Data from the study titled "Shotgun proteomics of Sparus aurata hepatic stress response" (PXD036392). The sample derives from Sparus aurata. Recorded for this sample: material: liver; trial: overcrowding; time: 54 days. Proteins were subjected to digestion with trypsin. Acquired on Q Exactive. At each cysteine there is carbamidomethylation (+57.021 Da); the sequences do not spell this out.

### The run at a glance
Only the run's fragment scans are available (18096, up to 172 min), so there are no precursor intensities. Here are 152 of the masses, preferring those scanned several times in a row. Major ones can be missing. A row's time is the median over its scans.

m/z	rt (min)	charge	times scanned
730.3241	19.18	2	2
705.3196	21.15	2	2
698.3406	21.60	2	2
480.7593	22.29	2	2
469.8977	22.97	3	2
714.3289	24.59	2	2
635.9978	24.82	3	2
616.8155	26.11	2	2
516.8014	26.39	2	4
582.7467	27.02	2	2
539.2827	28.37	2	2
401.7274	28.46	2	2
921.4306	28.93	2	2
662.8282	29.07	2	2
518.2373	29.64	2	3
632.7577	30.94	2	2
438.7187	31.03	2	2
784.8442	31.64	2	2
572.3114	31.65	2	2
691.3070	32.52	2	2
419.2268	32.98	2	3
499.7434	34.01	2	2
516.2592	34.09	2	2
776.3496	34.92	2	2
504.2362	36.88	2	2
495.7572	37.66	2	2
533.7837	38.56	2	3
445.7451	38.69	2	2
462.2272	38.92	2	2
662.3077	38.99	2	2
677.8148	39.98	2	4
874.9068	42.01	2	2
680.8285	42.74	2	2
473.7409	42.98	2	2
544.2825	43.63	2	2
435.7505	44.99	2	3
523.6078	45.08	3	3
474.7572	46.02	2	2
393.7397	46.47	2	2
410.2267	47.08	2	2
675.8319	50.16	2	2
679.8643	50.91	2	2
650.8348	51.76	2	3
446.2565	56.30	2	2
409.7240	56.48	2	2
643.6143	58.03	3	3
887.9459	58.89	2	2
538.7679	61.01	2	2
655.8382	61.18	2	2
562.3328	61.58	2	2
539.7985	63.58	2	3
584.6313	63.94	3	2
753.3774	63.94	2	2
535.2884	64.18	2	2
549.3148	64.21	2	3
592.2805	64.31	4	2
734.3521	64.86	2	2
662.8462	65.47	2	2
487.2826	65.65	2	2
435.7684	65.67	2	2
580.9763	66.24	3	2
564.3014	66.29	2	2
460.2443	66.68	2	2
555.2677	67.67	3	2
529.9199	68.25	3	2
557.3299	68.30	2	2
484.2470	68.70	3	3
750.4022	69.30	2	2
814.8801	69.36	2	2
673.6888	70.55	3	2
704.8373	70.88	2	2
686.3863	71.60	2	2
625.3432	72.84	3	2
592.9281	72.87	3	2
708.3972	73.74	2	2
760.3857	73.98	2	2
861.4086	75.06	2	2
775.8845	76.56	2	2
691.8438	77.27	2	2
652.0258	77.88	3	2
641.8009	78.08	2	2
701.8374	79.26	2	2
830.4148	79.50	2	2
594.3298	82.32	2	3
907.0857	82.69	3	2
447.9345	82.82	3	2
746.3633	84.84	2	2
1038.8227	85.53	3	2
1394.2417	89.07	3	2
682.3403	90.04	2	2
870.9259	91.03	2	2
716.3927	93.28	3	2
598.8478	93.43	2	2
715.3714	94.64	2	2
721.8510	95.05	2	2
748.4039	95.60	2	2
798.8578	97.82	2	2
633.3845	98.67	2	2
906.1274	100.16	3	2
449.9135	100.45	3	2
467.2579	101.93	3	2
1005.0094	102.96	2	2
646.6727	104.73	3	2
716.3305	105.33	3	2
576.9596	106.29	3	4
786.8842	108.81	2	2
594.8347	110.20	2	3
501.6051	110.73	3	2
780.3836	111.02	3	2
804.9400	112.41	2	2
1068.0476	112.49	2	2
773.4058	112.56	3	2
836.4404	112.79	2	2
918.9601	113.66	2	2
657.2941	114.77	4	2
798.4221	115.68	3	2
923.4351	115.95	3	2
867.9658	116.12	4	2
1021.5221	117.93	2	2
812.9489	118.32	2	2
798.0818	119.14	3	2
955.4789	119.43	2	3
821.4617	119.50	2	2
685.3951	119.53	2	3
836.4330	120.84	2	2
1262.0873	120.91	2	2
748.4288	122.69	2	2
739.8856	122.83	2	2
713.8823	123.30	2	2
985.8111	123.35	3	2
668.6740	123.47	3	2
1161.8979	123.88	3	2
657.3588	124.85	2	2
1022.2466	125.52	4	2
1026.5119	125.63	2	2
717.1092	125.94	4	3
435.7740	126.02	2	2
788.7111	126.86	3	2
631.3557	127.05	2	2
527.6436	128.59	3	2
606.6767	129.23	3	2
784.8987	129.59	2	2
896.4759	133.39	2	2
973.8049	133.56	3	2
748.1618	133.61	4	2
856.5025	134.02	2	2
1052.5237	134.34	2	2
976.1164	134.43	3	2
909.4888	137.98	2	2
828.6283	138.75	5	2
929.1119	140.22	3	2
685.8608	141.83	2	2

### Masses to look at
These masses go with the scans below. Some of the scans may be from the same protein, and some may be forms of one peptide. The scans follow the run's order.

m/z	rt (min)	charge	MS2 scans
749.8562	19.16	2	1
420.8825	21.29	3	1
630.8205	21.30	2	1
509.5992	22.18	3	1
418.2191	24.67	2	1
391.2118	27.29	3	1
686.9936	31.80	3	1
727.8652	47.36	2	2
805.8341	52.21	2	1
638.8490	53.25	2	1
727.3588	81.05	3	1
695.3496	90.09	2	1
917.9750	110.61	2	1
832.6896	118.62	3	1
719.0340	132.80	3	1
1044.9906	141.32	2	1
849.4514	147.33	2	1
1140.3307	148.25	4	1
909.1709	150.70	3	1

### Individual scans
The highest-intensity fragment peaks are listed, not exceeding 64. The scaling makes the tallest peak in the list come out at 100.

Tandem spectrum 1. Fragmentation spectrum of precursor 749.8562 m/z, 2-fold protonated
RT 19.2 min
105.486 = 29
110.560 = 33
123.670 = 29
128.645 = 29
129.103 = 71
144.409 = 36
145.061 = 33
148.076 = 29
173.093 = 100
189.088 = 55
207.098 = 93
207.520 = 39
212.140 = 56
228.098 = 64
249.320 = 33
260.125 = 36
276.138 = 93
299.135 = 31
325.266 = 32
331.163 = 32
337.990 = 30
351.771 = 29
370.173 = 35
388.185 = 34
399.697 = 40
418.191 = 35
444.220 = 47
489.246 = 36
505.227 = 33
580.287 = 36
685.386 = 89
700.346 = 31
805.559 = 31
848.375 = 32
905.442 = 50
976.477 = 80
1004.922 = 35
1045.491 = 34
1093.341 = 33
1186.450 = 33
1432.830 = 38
Marked peaks: 207.098 y2 +TS | 276.138 b2 +KM[+15.9949] | 905.442 b9 | 976.477 b10 +A | 189.088 y2-H2O | 260.125 y3-H2O | 418.191 y5-H2O | 505.227 y6-H2O | 212.140 b2-CH4SO | 1045.491 b11-H2O | 331.163 internal TAAS
Suggested sequence: KM[+15.9949]PASTTTAASGTATS [probable]
Source protein: Eukaryotic translation initiation factor 3 subunit L (EIF3L, A0A671XI04)

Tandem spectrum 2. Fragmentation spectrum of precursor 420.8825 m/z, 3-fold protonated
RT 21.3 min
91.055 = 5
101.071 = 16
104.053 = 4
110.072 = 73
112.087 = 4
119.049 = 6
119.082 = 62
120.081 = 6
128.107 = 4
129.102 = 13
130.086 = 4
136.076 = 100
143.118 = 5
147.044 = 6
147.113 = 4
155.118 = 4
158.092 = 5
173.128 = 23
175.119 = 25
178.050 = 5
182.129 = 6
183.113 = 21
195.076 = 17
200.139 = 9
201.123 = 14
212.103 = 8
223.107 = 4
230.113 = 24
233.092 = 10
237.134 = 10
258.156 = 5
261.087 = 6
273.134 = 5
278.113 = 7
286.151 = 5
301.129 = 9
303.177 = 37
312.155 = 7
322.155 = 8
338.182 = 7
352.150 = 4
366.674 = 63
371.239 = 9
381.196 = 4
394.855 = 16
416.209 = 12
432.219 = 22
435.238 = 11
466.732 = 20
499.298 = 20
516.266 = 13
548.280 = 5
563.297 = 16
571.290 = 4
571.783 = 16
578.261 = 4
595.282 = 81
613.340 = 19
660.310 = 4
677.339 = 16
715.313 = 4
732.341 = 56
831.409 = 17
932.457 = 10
Marked peaks: 175.119 y1 +R | 303.177 y2 +Q | 432.219 y3 +E | 595.282 y4 +Y | 732.341 y5 +H | 366.674 y5^2 | 831.409 y6 +V | 416.209 y6^2 | 932.457 y7 +T | 466.732 y7^2 | 516.266 y8^2 +V | 230.113 b2 +TQ | 158.092 y1-NH3 | 286.151 y2-NH3 | 578.261 y4-NH3 | 715.313 y5-NH3 | 571.290 y9-H2O^2 | 571.783 y9-NH3^2 | 212.103 b2-H2O | 312.155 b3-NH3 | 173.128 internal VT-CO | 183.113 internal VT-H2O | 201.123 internal VT | 237.134 internal VH | 273.134 internal HY-CO | 301.129 internal HY | 338.182 internal TVH | 101.071 imm. Q | 110.072 imm. H | 112.087 imm. R-NH3 | 136.076 imm. Y
Suggested sequence: TQVTVHYEQR [confident]
Source protein: S-adenosylmethionine synthase (MAT1A, A0A671YP32)

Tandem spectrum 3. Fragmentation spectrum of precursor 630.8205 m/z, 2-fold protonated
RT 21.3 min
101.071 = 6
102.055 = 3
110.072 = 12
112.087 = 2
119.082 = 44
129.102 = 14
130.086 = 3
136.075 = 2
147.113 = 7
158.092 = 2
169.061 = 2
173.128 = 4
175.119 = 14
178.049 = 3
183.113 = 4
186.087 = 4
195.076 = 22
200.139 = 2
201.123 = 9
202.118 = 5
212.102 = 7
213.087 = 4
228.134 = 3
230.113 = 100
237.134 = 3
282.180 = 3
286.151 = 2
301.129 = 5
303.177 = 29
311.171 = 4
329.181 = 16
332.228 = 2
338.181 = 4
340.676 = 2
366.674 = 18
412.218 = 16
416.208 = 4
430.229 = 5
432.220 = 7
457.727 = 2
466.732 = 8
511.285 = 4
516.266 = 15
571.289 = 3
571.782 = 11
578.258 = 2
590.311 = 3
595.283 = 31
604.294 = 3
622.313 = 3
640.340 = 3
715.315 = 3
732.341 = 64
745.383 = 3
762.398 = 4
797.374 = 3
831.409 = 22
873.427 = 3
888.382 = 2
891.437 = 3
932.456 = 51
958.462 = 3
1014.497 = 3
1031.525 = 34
Same neutral mass as scan 2, at another charge and at about the same time. Recurring here: that scan's y4, y5, y5^2, y6, y6^2, y7, y7^2 and y8^2.
Marked peaks: 175.119 y1 +R | 303.177 y2 +Q | 432.220 y3 +E | 595.283 y4 +Y | 732.341 y5 +H | 366.674 y5^2 | 831.409 y6 +V | 416.208 y6^2 | 932.456 y7 +T | 466.732 y7^2 | 1031.525 y8 +V | 516.266 y8^2 | 230.113 b2 +TQ | 329.181 b3 +V | 430.229 b4 +T | 958.462 b8 | 158.092 y1-NH3 | 286.151 y2-NH3 | 578.258 y4-NH3 | 715.315 y5-NH3 | 457.727 y7-H2O^2 | 1014.497 y8-NH3 | 571.289 y9-H2O^2 | 571.782 y9-NH3^2 | 212.102 b2-H2O | 213.087 b2-NH3 | 311.171 b3-H2O | 412.218 b4-H2O | 511.285 b5-H2O | 202.118 a2 | 173.128 internal VT-CO | 183.113 internal VT-H2O | 200.139 internal QV-CO | 201.123 internal VT | 228.134 internal QV | 237.134 internal VH | 301.129 internal HY | 338.181 internal TVH | 101.071 imm. Q | 102.055 imm. E | 110.072 imm. H | 112.087 imm. R-NH3 | 136.075 imm. Y
Suggested sequence: TQVTVHYEQR [confident]
Source protein: S-adenosylmethionine synthase (MAT1A, A0A671YP32)
Probably mixed in: KVEQDAGCLETAEEGKK, charge 3, m/z 631.30; its peaks: 147.113 y1 | 332.228 y3 | 590.311 y5 | 762.398 y7 | 888.382 b8 | 891.437 y8

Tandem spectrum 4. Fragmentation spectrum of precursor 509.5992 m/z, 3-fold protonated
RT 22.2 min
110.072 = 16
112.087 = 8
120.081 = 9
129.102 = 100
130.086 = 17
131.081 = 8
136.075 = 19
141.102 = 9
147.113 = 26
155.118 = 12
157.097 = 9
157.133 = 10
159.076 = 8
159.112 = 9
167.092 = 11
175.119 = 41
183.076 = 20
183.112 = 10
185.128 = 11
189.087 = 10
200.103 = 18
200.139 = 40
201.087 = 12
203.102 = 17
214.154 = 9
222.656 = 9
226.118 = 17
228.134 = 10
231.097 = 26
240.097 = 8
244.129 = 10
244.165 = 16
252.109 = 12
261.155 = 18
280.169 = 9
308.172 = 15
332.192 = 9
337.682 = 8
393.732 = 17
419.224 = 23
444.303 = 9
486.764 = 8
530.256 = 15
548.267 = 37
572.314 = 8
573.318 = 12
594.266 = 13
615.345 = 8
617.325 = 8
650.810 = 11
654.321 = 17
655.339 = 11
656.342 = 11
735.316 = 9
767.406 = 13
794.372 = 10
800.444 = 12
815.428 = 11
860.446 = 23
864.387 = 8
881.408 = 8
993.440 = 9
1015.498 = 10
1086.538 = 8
Marked peaks: 147.113 y1 +K | 244.165 y2 +P | 615.345 y5 +QDK | 308.172 y5^2 | 815.428 y7 +AE | 1015.498 y9 +AE | 1086.538 y10 +A | 200.103 b2 +AQ | 129.102 y1-H2O | 130.086 y1-NH3 | 655.339 y12-H2O^2 | 183.076 b2-NH3
Suggested sequence: AQQLAAEAEQDKPK [confident]
Source protein: Pre-mRNA-splicing factor SYF1 (XAB2, A0A671XFX3)

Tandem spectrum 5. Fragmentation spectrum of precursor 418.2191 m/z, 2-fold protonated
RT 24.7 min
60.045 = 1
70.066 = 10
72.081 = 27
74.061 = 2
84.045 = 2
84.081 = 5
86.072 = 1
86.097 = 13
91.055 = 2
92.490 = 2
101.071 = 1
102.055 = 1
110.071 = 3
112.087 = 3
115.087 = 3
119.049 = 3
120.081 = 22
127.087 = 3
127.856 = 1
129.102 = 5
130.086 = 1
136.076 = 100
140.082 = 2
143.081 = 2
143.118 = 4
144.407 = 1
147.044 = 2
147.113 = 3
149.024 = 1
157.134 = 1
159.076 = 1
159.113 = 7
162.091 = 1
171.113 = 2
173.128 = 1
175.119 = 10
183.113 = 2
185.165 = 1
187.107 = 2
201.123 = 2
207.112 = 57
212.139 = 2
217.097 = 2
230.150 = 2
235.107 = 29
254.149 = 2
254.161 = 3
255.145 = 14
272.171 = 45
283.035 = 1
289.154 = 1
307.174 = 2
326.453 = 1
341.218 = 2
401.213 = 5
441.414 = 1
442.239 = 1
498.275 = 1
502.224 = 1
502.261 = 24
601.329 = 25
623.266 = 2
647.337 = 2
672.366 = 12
Marked peaks: 175.119 y1 +R | 272.171 y2 +P | 401.213 y3 +E | 502.261 y4 +T | 601.329 y5 +V | 672.366 y6 +A | 235.107 b2 +YA | 254.161 y2-H2O | 255.145 y2-NH3 | 217.097 b2-H2O | 207.112 a2 | 143.118 internal AV-CO | 171.113 internal AV | 173.128 internal VT-CO | 183.113 internal VT-H2O | 201.123 internal VT | 70.066 imm. P | 72.081 imm. V | 74.061 imm. T | 84.045 imm. E-H2O | 102.055 imm. E | 112.087 imm. R-NH3 | 136.076 imm. Y
Suggested sequence: YAVTEPR [confident]
Source protein: Cytochrome c oxidase subunit 6C (COX6c1, A0A0F6MX81)

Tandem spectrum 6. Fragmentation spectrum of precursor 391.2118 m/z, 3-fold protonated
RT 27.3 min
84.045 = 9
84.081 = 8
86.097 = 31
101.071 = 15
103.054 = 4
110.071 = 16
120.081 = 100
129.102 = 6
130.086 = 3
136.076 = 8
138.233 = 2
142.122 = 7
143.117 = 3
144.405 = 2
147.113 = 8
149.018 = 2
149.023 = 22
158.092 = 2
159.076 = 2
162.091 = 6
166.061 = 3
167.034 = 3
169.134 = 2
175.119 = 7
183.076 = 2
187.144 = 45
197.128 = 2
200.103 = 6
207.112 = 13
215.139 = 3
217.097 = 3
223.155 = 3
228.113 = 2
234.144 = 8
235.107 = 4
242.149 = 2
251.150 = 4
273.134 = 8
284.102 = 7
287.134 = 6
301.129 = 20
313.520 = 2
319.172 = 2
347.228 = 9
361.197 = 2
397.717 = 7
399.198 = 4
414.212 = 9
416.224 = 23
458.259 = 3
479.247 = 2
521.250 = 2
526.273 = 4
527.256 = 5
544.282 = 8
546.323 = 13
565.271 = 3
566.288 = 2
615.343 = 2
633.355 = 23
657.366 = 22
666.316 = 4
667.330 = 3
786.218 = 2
Marked peaks: 175.119 y1 +R | 319.172 y3 +SG | 416.224 y4 +P | 544.282 y5 +Q | 657.366 y6 +L | 397.717 y7^2 +H | 479.247 y8^2 +Y | 215.139 b2 +TI | 158.092 y1-NH3 | 399.198 y4-NH3 | 200.103 y4-NH3^2 | 526.273 y5-H2O | 527.256 y5-NH3 | 197.128 b2-H2O | 187.144 a2 | 414.212 internal IYH | 84.045 imm. Q-NH3 | 86.097 imm. L/I | 101.071 imm. Q | 110.071 imm. H | 136.076 imm. Y
Suggested sequence: TIYHLQPSGR [confident]
Source protein: S-adenosylmethionine synthase (MAT1A, A0A671YP32)

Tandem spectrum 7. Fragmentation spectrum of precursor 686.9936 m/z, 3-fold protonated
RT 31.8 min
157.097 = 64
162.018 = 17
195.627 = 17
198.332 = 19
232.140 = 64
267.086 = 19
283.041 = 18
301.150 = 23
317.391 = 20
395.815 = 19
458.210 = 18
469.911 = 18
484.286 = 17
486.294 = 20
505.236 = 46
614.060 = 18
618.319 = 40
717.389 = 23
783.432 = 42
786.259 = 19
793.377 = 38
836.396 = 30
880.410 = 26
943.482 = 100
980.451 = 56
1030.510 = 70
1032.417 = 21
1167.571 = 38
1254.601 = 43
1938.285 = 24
Marked peaks: 232.140 y2 +GR | 505.236 y5 +GTD | 618.319 y6 +L | 717.389 y7 +V | 943.482 y9 +PE | 1030.510 y10 +S | 1167.571 y11 +H | 1254.601 y12 +S | 836.396 y17^2 | 980.451 y21^2 | 157.097 b2 +VG | 301.150 b4 +GS
Suggested sequence: VGGSSSSSGVSHSPEVLGTDGR [confident]
Source protein: Ig-like domain-containing protein (A0A671Z3X6)

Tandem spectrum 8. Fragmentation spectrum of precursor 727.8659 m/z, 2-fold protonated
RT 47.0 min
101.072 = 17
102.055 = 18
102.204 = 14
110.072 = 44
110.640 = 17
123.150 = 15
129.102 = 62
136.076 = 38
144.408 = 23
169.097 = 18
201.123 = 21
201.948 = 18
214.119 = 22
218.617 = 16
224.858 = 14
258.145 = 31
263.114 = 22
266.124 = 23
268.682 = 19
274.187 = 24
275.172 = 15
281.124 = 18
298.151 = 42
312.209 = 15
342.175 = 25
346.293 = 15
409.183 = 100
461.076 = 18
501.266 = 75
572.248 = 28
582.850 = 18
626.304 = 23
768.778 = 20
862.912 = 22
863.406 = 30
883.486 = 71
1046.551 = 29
Marked peaks: 275.172 y2 +QK | 501.266 y4 +PE | 883.486 y8 | 1046.551 y9 +Y | 281.124 b2 +[+42.0106]-TH | 409.183 b3 +Q | 572.248 b4 +Y | 129.102 y1-H2O | 258.145 y2-NH3 | 263.114 b2-H2O | 169.097 internal PA | 266.124 internal HQ | 101.072 imm. Q | 102.055 imm. E | 110.072 imm. H | 136.076 imm. Y
Suggested sequence: [+42.0106]-THQYPALTPEQK [probable]
Source protein: Fructose-bisphosphate aldolase (ALDOC, A0A671WRF5)

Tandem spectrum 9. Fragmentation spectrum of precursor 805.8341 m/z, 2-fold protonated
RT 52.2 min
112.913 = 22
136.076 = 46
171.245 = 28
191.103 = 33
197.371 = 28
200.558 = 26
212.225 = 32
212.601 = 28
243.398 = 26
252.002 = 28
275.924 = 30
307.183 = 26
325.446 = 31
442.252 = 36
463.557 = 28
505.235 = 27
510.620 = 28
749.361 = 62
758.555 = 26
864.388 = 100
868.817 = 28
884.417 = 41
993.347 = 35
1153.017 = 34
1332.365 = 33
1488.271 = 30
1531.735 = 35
Marked peaks: 505.235 y4 | 749.361 y6 +LM | 864.388 y7 +D
Suggested sequence: SDEDNSVDLMNSER [possible]
Source protein: Solute carrier family 29 member 1 (Augustine blood group) (SLC29A1, A0A671TGH3), if the peptide is right

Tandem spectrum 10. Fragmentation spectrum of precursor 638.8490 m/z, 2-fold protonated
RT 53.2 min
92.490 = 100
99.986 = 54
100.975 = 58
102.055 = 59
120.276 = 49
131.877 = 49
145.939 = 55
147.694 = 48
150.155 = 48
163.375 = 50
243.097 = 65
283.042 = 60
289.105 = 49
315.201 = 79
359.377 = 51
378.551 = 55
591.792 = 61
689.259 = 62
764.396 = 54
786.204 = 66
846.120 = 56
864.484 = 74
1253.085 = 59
Marked peaks: 315.201 y3 +PAK | 864.484 y10 | 243.097 b2 +[+42.0106]-AE | 102.055 imm. E
Suggested sequence: [+42.0106]-AEVAPAAPAAAPAK [possible]
Source protein: Histone H1 (A0A671WNY4), if the peptide is right

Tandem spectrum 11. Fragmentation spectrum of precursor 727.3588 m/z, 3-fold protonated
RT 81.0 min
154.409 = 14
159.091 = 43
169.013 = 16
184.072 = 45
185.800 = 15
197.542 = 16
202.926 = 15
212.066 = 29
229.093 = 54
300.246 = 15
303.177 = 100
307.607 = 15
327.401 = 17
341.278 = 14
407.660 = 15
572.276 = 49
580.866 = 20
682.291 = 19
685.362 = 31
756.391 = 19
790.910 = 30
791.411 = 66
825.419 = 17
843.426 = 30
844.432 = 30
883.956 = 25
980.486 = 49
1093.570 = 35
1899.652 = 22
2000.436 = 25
Marked peaks: 303.177 y2 +QR | 572.276 y5 +GPD | 685.362 y6 +I | 756.391 y7 +A | 843.426 y8 +S | 980.486 y9 +H | 1093.570 y10 +L | 790.910 y14^2 | 229.093 b2 +NN | 825.419 y8-H2O | 212.066 b2-NH3 | 159.091 imm. W | 844.432 y8 isotope
Suggested sequence: NNWGQPVYQLHSAIGPDQR [confident]
Source protein: APOBEC1 complementation factor (A1CF, A0A671WUU6)

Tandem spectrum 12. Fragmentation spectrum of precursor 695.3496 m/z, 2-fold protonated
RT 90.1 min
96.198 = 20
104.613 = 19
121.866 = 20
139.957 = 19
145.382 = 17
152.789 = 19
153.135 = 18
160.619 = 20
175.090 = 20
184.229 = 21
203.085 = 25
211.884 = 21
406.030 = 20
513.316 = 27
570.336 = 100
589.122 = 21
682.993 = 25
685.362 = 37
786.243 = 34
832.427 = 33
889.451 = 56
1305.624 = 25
Marked peaks: nothing assigned
Suggested sequence: none found

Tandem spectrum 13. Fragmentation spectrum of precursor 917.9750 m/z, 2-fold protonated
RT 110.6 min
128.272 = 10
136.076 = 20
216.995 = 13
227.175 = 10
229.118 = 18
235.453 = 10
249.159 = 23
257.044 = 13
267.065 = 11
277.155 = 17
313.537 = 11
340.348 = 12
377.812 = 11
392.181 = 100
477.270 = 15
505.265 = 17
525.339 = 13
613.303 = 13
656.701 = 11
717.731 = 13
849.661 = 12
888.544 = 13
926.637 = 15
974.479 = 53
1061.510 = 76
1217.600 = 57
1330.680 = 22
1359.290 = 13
Marked peaks: 974.479 y9 | 1061.510 y10 +S | 1217.600 y12 +GV | 1330.680 y13 +L | 277.155 b2 +LY | 392.181 b3 +D | 505.265 b4 +I | 249.159 a2 | 477.270 a4 | 227.175 internal IL | 229.118 internal DI | 136.076 imm. Y
Suggested sequence: LYDILGVSPSASENELK [probable]
Source protein: DnaJ homolog subfamily A member 2 (DNAJA2, A0A671VM37)

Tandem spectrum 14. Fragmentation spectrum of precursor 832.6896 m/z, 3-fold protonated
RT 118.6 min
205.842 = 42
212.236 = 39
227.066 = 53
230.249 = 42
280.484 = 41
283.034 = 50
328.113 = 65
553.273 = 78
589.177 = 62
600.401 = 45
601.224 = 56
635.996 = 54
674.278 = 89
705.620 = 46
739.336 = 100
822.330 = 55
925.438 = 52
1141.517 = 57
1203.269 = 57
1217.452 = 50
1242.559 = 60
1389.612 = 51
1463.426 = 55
Marked peaks: 553.273 y5 | 739.336 y7 +GE | 925.438 y9 +SV | 1141.517 y11 +SE | 1242.559 y12 +T | 227.066 b2-H2O | 328.113 internal PDD
Suggested sequence: [+42.0106]-SDLPDDGSFMFTSESVGEGHPDK [probable]
Source protein: S-adenosylmethionine synthase (MAT1A, A0A671YP32)

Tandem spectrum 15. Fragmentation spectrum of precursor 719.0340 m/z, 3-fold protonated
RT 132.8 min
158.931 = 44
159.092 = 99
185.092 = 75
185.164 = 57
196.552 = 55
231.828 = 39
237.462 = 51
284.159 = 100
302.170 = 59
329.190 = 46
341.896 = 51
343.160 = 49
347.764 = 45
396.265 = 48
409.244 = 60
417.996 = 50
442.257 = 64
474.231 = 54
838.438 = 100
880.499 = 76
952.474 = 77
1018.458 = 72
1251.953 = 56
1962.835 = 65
Marked peaks: 409.244 y3 +VYK | 838.438 y7 | 952.474 y8 +N | 302.170 b3 +TTV | 185.092 b2-H2O | 284.159 b3-H2O | 343.160 internal DIN
Suggested sequence: TTVLLADINDFNSVNEVYK [possible]
Source protein: 2-iminobutanoate/2-iminopropanoate deaminase (RIDA, A0A671U0Y2), if the peptide is right

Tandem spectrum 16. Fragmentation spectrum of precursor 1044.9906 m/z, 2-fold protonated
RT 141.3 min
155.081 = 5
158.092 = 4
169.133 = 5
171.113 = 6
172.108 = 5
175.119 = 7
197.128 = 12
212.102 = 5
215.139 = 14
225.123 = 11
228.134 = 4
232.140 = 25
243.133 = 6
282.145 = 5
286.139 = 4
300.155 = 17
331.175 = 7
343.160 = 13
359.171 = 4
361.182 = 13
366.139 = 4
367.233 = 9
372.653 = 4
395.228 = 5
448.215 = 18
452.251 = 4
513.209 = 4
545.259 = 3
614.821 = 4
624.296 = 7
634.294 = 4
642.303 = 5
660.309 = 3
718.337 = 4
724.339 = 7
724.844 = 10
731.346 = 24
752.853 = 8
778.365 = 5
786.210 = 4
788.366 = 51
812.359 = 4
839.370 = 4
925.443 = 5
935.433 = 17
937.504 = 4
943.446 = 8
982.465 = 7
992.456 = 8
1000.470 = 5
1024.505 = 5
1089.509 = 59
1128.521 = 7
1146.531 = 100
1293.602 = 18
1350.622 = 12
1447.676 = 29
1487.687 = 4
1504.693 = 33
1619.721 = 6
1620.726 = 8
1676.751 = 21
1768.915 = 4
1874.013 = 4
Marked peaks: 175.119 y1 +R | 232.140 y2 +G | 361.182 y3 +E | 448.215 y4 +S | 634.294 y5 +W | 731.346 y6 +P | 788.366 y7 +G | 935.433 y8 +F | 992.456 y9 +G | 1089.509 y10 +P | 545.259 y10^2 | 1146.531 y11 +G | 1293.602 y12 +F | 1350.622 y13 +G | 1447.676 y14 +P | 724.339 y14^2 | 1504.693 y15 +G | 752.853 y15^2 | 1619.721 y16 +D | 1676.751 y17 +G | 243.133 b2 +EI | 300.155 b3 +G | 642.303 b7 | 943.446 b10 +PGF | 1000.470 b11 +G | 158.092 y1-NH3 | 1128.521 y11-H2O | 225.123 b2-H2O | 282.145 b3-H2O | 395.228 b4-H2O | 452.251 b5-H2O | 624.296 b7-H2O | 778.365 b9-H2O | 925.443 b10-H2O | 982.465 b11-H2O | 215.139 a2 | 155.081 internal GP | 171.113 internal IG | 212.102 internal GPG | 228.134 internal GLG | 286.139 internal LGD | 343.160 internal GLGD | 359.171 internal GPGF | 724.844 y14^2 isotope | 1620.726 y16 isotope
Suggested sequence: EIGLGDGPGFGPGFGPWSEGR [confident]
Source protein: OCIA domain containing 2 (OCIAD2, A0A671YB54)

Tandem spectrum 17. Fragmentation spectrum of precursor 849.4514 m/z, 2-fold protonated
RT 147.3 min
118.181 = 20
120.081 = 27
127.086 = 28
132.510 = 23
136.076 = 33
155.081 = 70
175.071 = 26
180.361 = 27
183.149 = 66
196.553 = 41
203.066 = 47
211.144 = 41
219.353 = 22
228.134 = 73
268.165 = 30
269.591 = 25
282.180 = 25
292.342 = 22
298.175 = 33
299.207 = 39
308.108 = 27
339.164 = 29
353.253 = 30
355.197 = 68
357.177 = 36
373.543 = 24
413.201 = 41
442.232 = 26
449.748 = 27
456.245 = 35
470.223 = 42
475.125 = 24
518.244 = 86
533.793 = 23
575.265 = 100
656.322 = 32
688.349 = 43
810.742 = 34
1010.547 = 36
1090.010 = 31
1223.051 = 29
Marked peaks: 308.108 y3 +SDS | 518.244 y5 +PL | 575.265 y6 +G | 688.349 y7 +L | 228.134 b3 +GGL | 456.245 b5 +VE | 1010.547 b11 | 203.066 y2-H2O | 268.165 internal LGP | 298.175 internal PLS | 355.197 internal GPLS | 413.201 internal PLSD
Suggested sequence: GGLVEIEAVAALGPLSDS [probable]
Source protein: 2-iminobutanoate/2-iminopropanoate deaminase (RIDA, A0A671U0Y2)

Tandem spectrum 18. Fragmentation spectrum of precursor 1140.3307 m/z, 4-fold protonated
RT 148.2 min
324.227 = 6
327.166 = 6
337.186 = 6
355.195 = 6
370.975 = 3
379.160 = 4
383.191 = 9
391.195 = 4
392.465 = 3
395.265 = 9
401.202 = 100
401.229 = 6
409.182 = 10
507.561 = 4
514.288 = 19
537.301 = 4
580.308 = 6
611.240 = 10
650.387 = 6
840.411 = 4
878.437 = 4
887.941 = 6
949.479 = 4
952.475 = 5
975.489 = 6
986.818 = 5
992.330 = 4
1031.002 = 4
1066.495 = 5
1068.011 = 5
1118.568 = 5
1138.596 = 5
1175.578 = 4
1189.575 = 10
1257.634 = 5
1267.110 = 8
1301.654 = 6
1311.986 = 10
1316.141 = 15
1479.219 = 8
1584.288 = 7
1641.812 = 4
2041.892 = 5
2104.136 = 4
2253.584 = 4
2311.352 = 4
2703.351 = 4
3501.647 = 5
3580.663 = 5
Marked peaks: nothing assigned
Suggested sequence: no reliable match

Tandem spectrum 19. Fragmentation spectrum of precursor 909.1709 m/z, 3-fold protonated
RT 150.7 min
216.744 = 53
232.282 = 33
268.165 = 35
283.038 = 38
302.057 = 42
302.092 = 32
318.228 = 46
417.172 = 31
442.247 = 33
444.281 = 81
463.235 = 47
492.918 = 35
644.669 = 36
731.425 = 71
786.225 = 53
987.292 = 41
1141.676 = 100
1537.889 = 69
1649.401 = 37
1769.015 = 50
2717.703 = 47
Marked peaks: 444.281 y4 | 731.425 y7 +SSL | 1141.676 y11 | 1537.889 y15 | 268.165 internal PAV | 463.235 internal AMFL
Suggested sequence: IQAMFLWNALPAVEPSLLSSLPSLK [possible]
Source protein: Zgc:136493 (LOC115579478, A0A671TRR3), if the peptide is right

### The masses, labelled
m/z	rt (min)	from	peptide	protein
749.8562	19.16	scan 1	KM[+15.9949]PASTTTAASGTATS	EIF3L
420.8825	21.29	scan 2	TQVTVHYEQR	MAT1A
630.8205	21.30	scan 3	TQVTVHYEQR	MAT1A
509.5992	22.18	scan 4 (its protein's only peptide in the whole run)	AQQLAAEAEQDKPK	XAB2 (rests on one peptide)
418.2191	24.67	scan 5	YAVTEPR	COX6c1
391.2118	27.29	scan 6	TIYHLQPSGR	MAT1A
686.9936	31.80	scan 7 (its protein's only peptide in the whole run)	VGGSSSSSGVSHSPEVLGTDGR	Ig-like domain-containing protein (A0A671Z3X6) (rests on one peptide)
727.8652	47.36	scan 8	[+42.0106]-THQYPALTPEQK	ALDOC
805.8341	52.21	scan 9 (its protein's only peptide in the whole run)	SDEDNSVDLMNSER (uncertain)	SLC29A1, if the peptide is right (rests on one peptide)
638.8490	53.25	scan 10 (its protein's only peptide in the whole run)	[+42.0106]-AEVAPAAPAAAPAK (uncertain)	Histone H1 (A0A671WNY4), if the peptide is right (rests on one peptide)
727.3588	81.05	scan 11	NNWGQPVYQLHSAIGPDQR	A1CF
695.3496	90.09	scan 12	not assigned	-
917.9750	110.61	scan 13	LYDILGVSPSASENELK	DNAJA2
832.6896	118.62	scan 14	[+42.0106]-SDLPDDGSFMFTSESVGEGHPDK	MAT1A
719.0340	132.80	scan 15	TTVLLADINDFNSVNEVYK (uncertain)	RIDA, if the peptide is right
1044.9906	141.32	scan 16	EIGLGDGPGFGPGFGPWSEGR	OCIAD2
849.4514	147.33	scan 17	GGLVEIEAVAALGPLSDS	RIDA
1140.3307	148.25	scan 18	not assigned	-
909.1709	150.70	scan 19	IQAMFLWNALPAVEPSLLSSLPSLK (uncertain)	Zgc:136493 (A0A671TRR3), if the peptide is right

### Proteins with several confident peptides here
- Scans 2, 3, 6 and 14: 3 peptides of S-adenosylmethionine synthase (MAT1A, A0A671YP32). These scans cover residues 10-32, 182-191 and 240-249 of its 395 residues.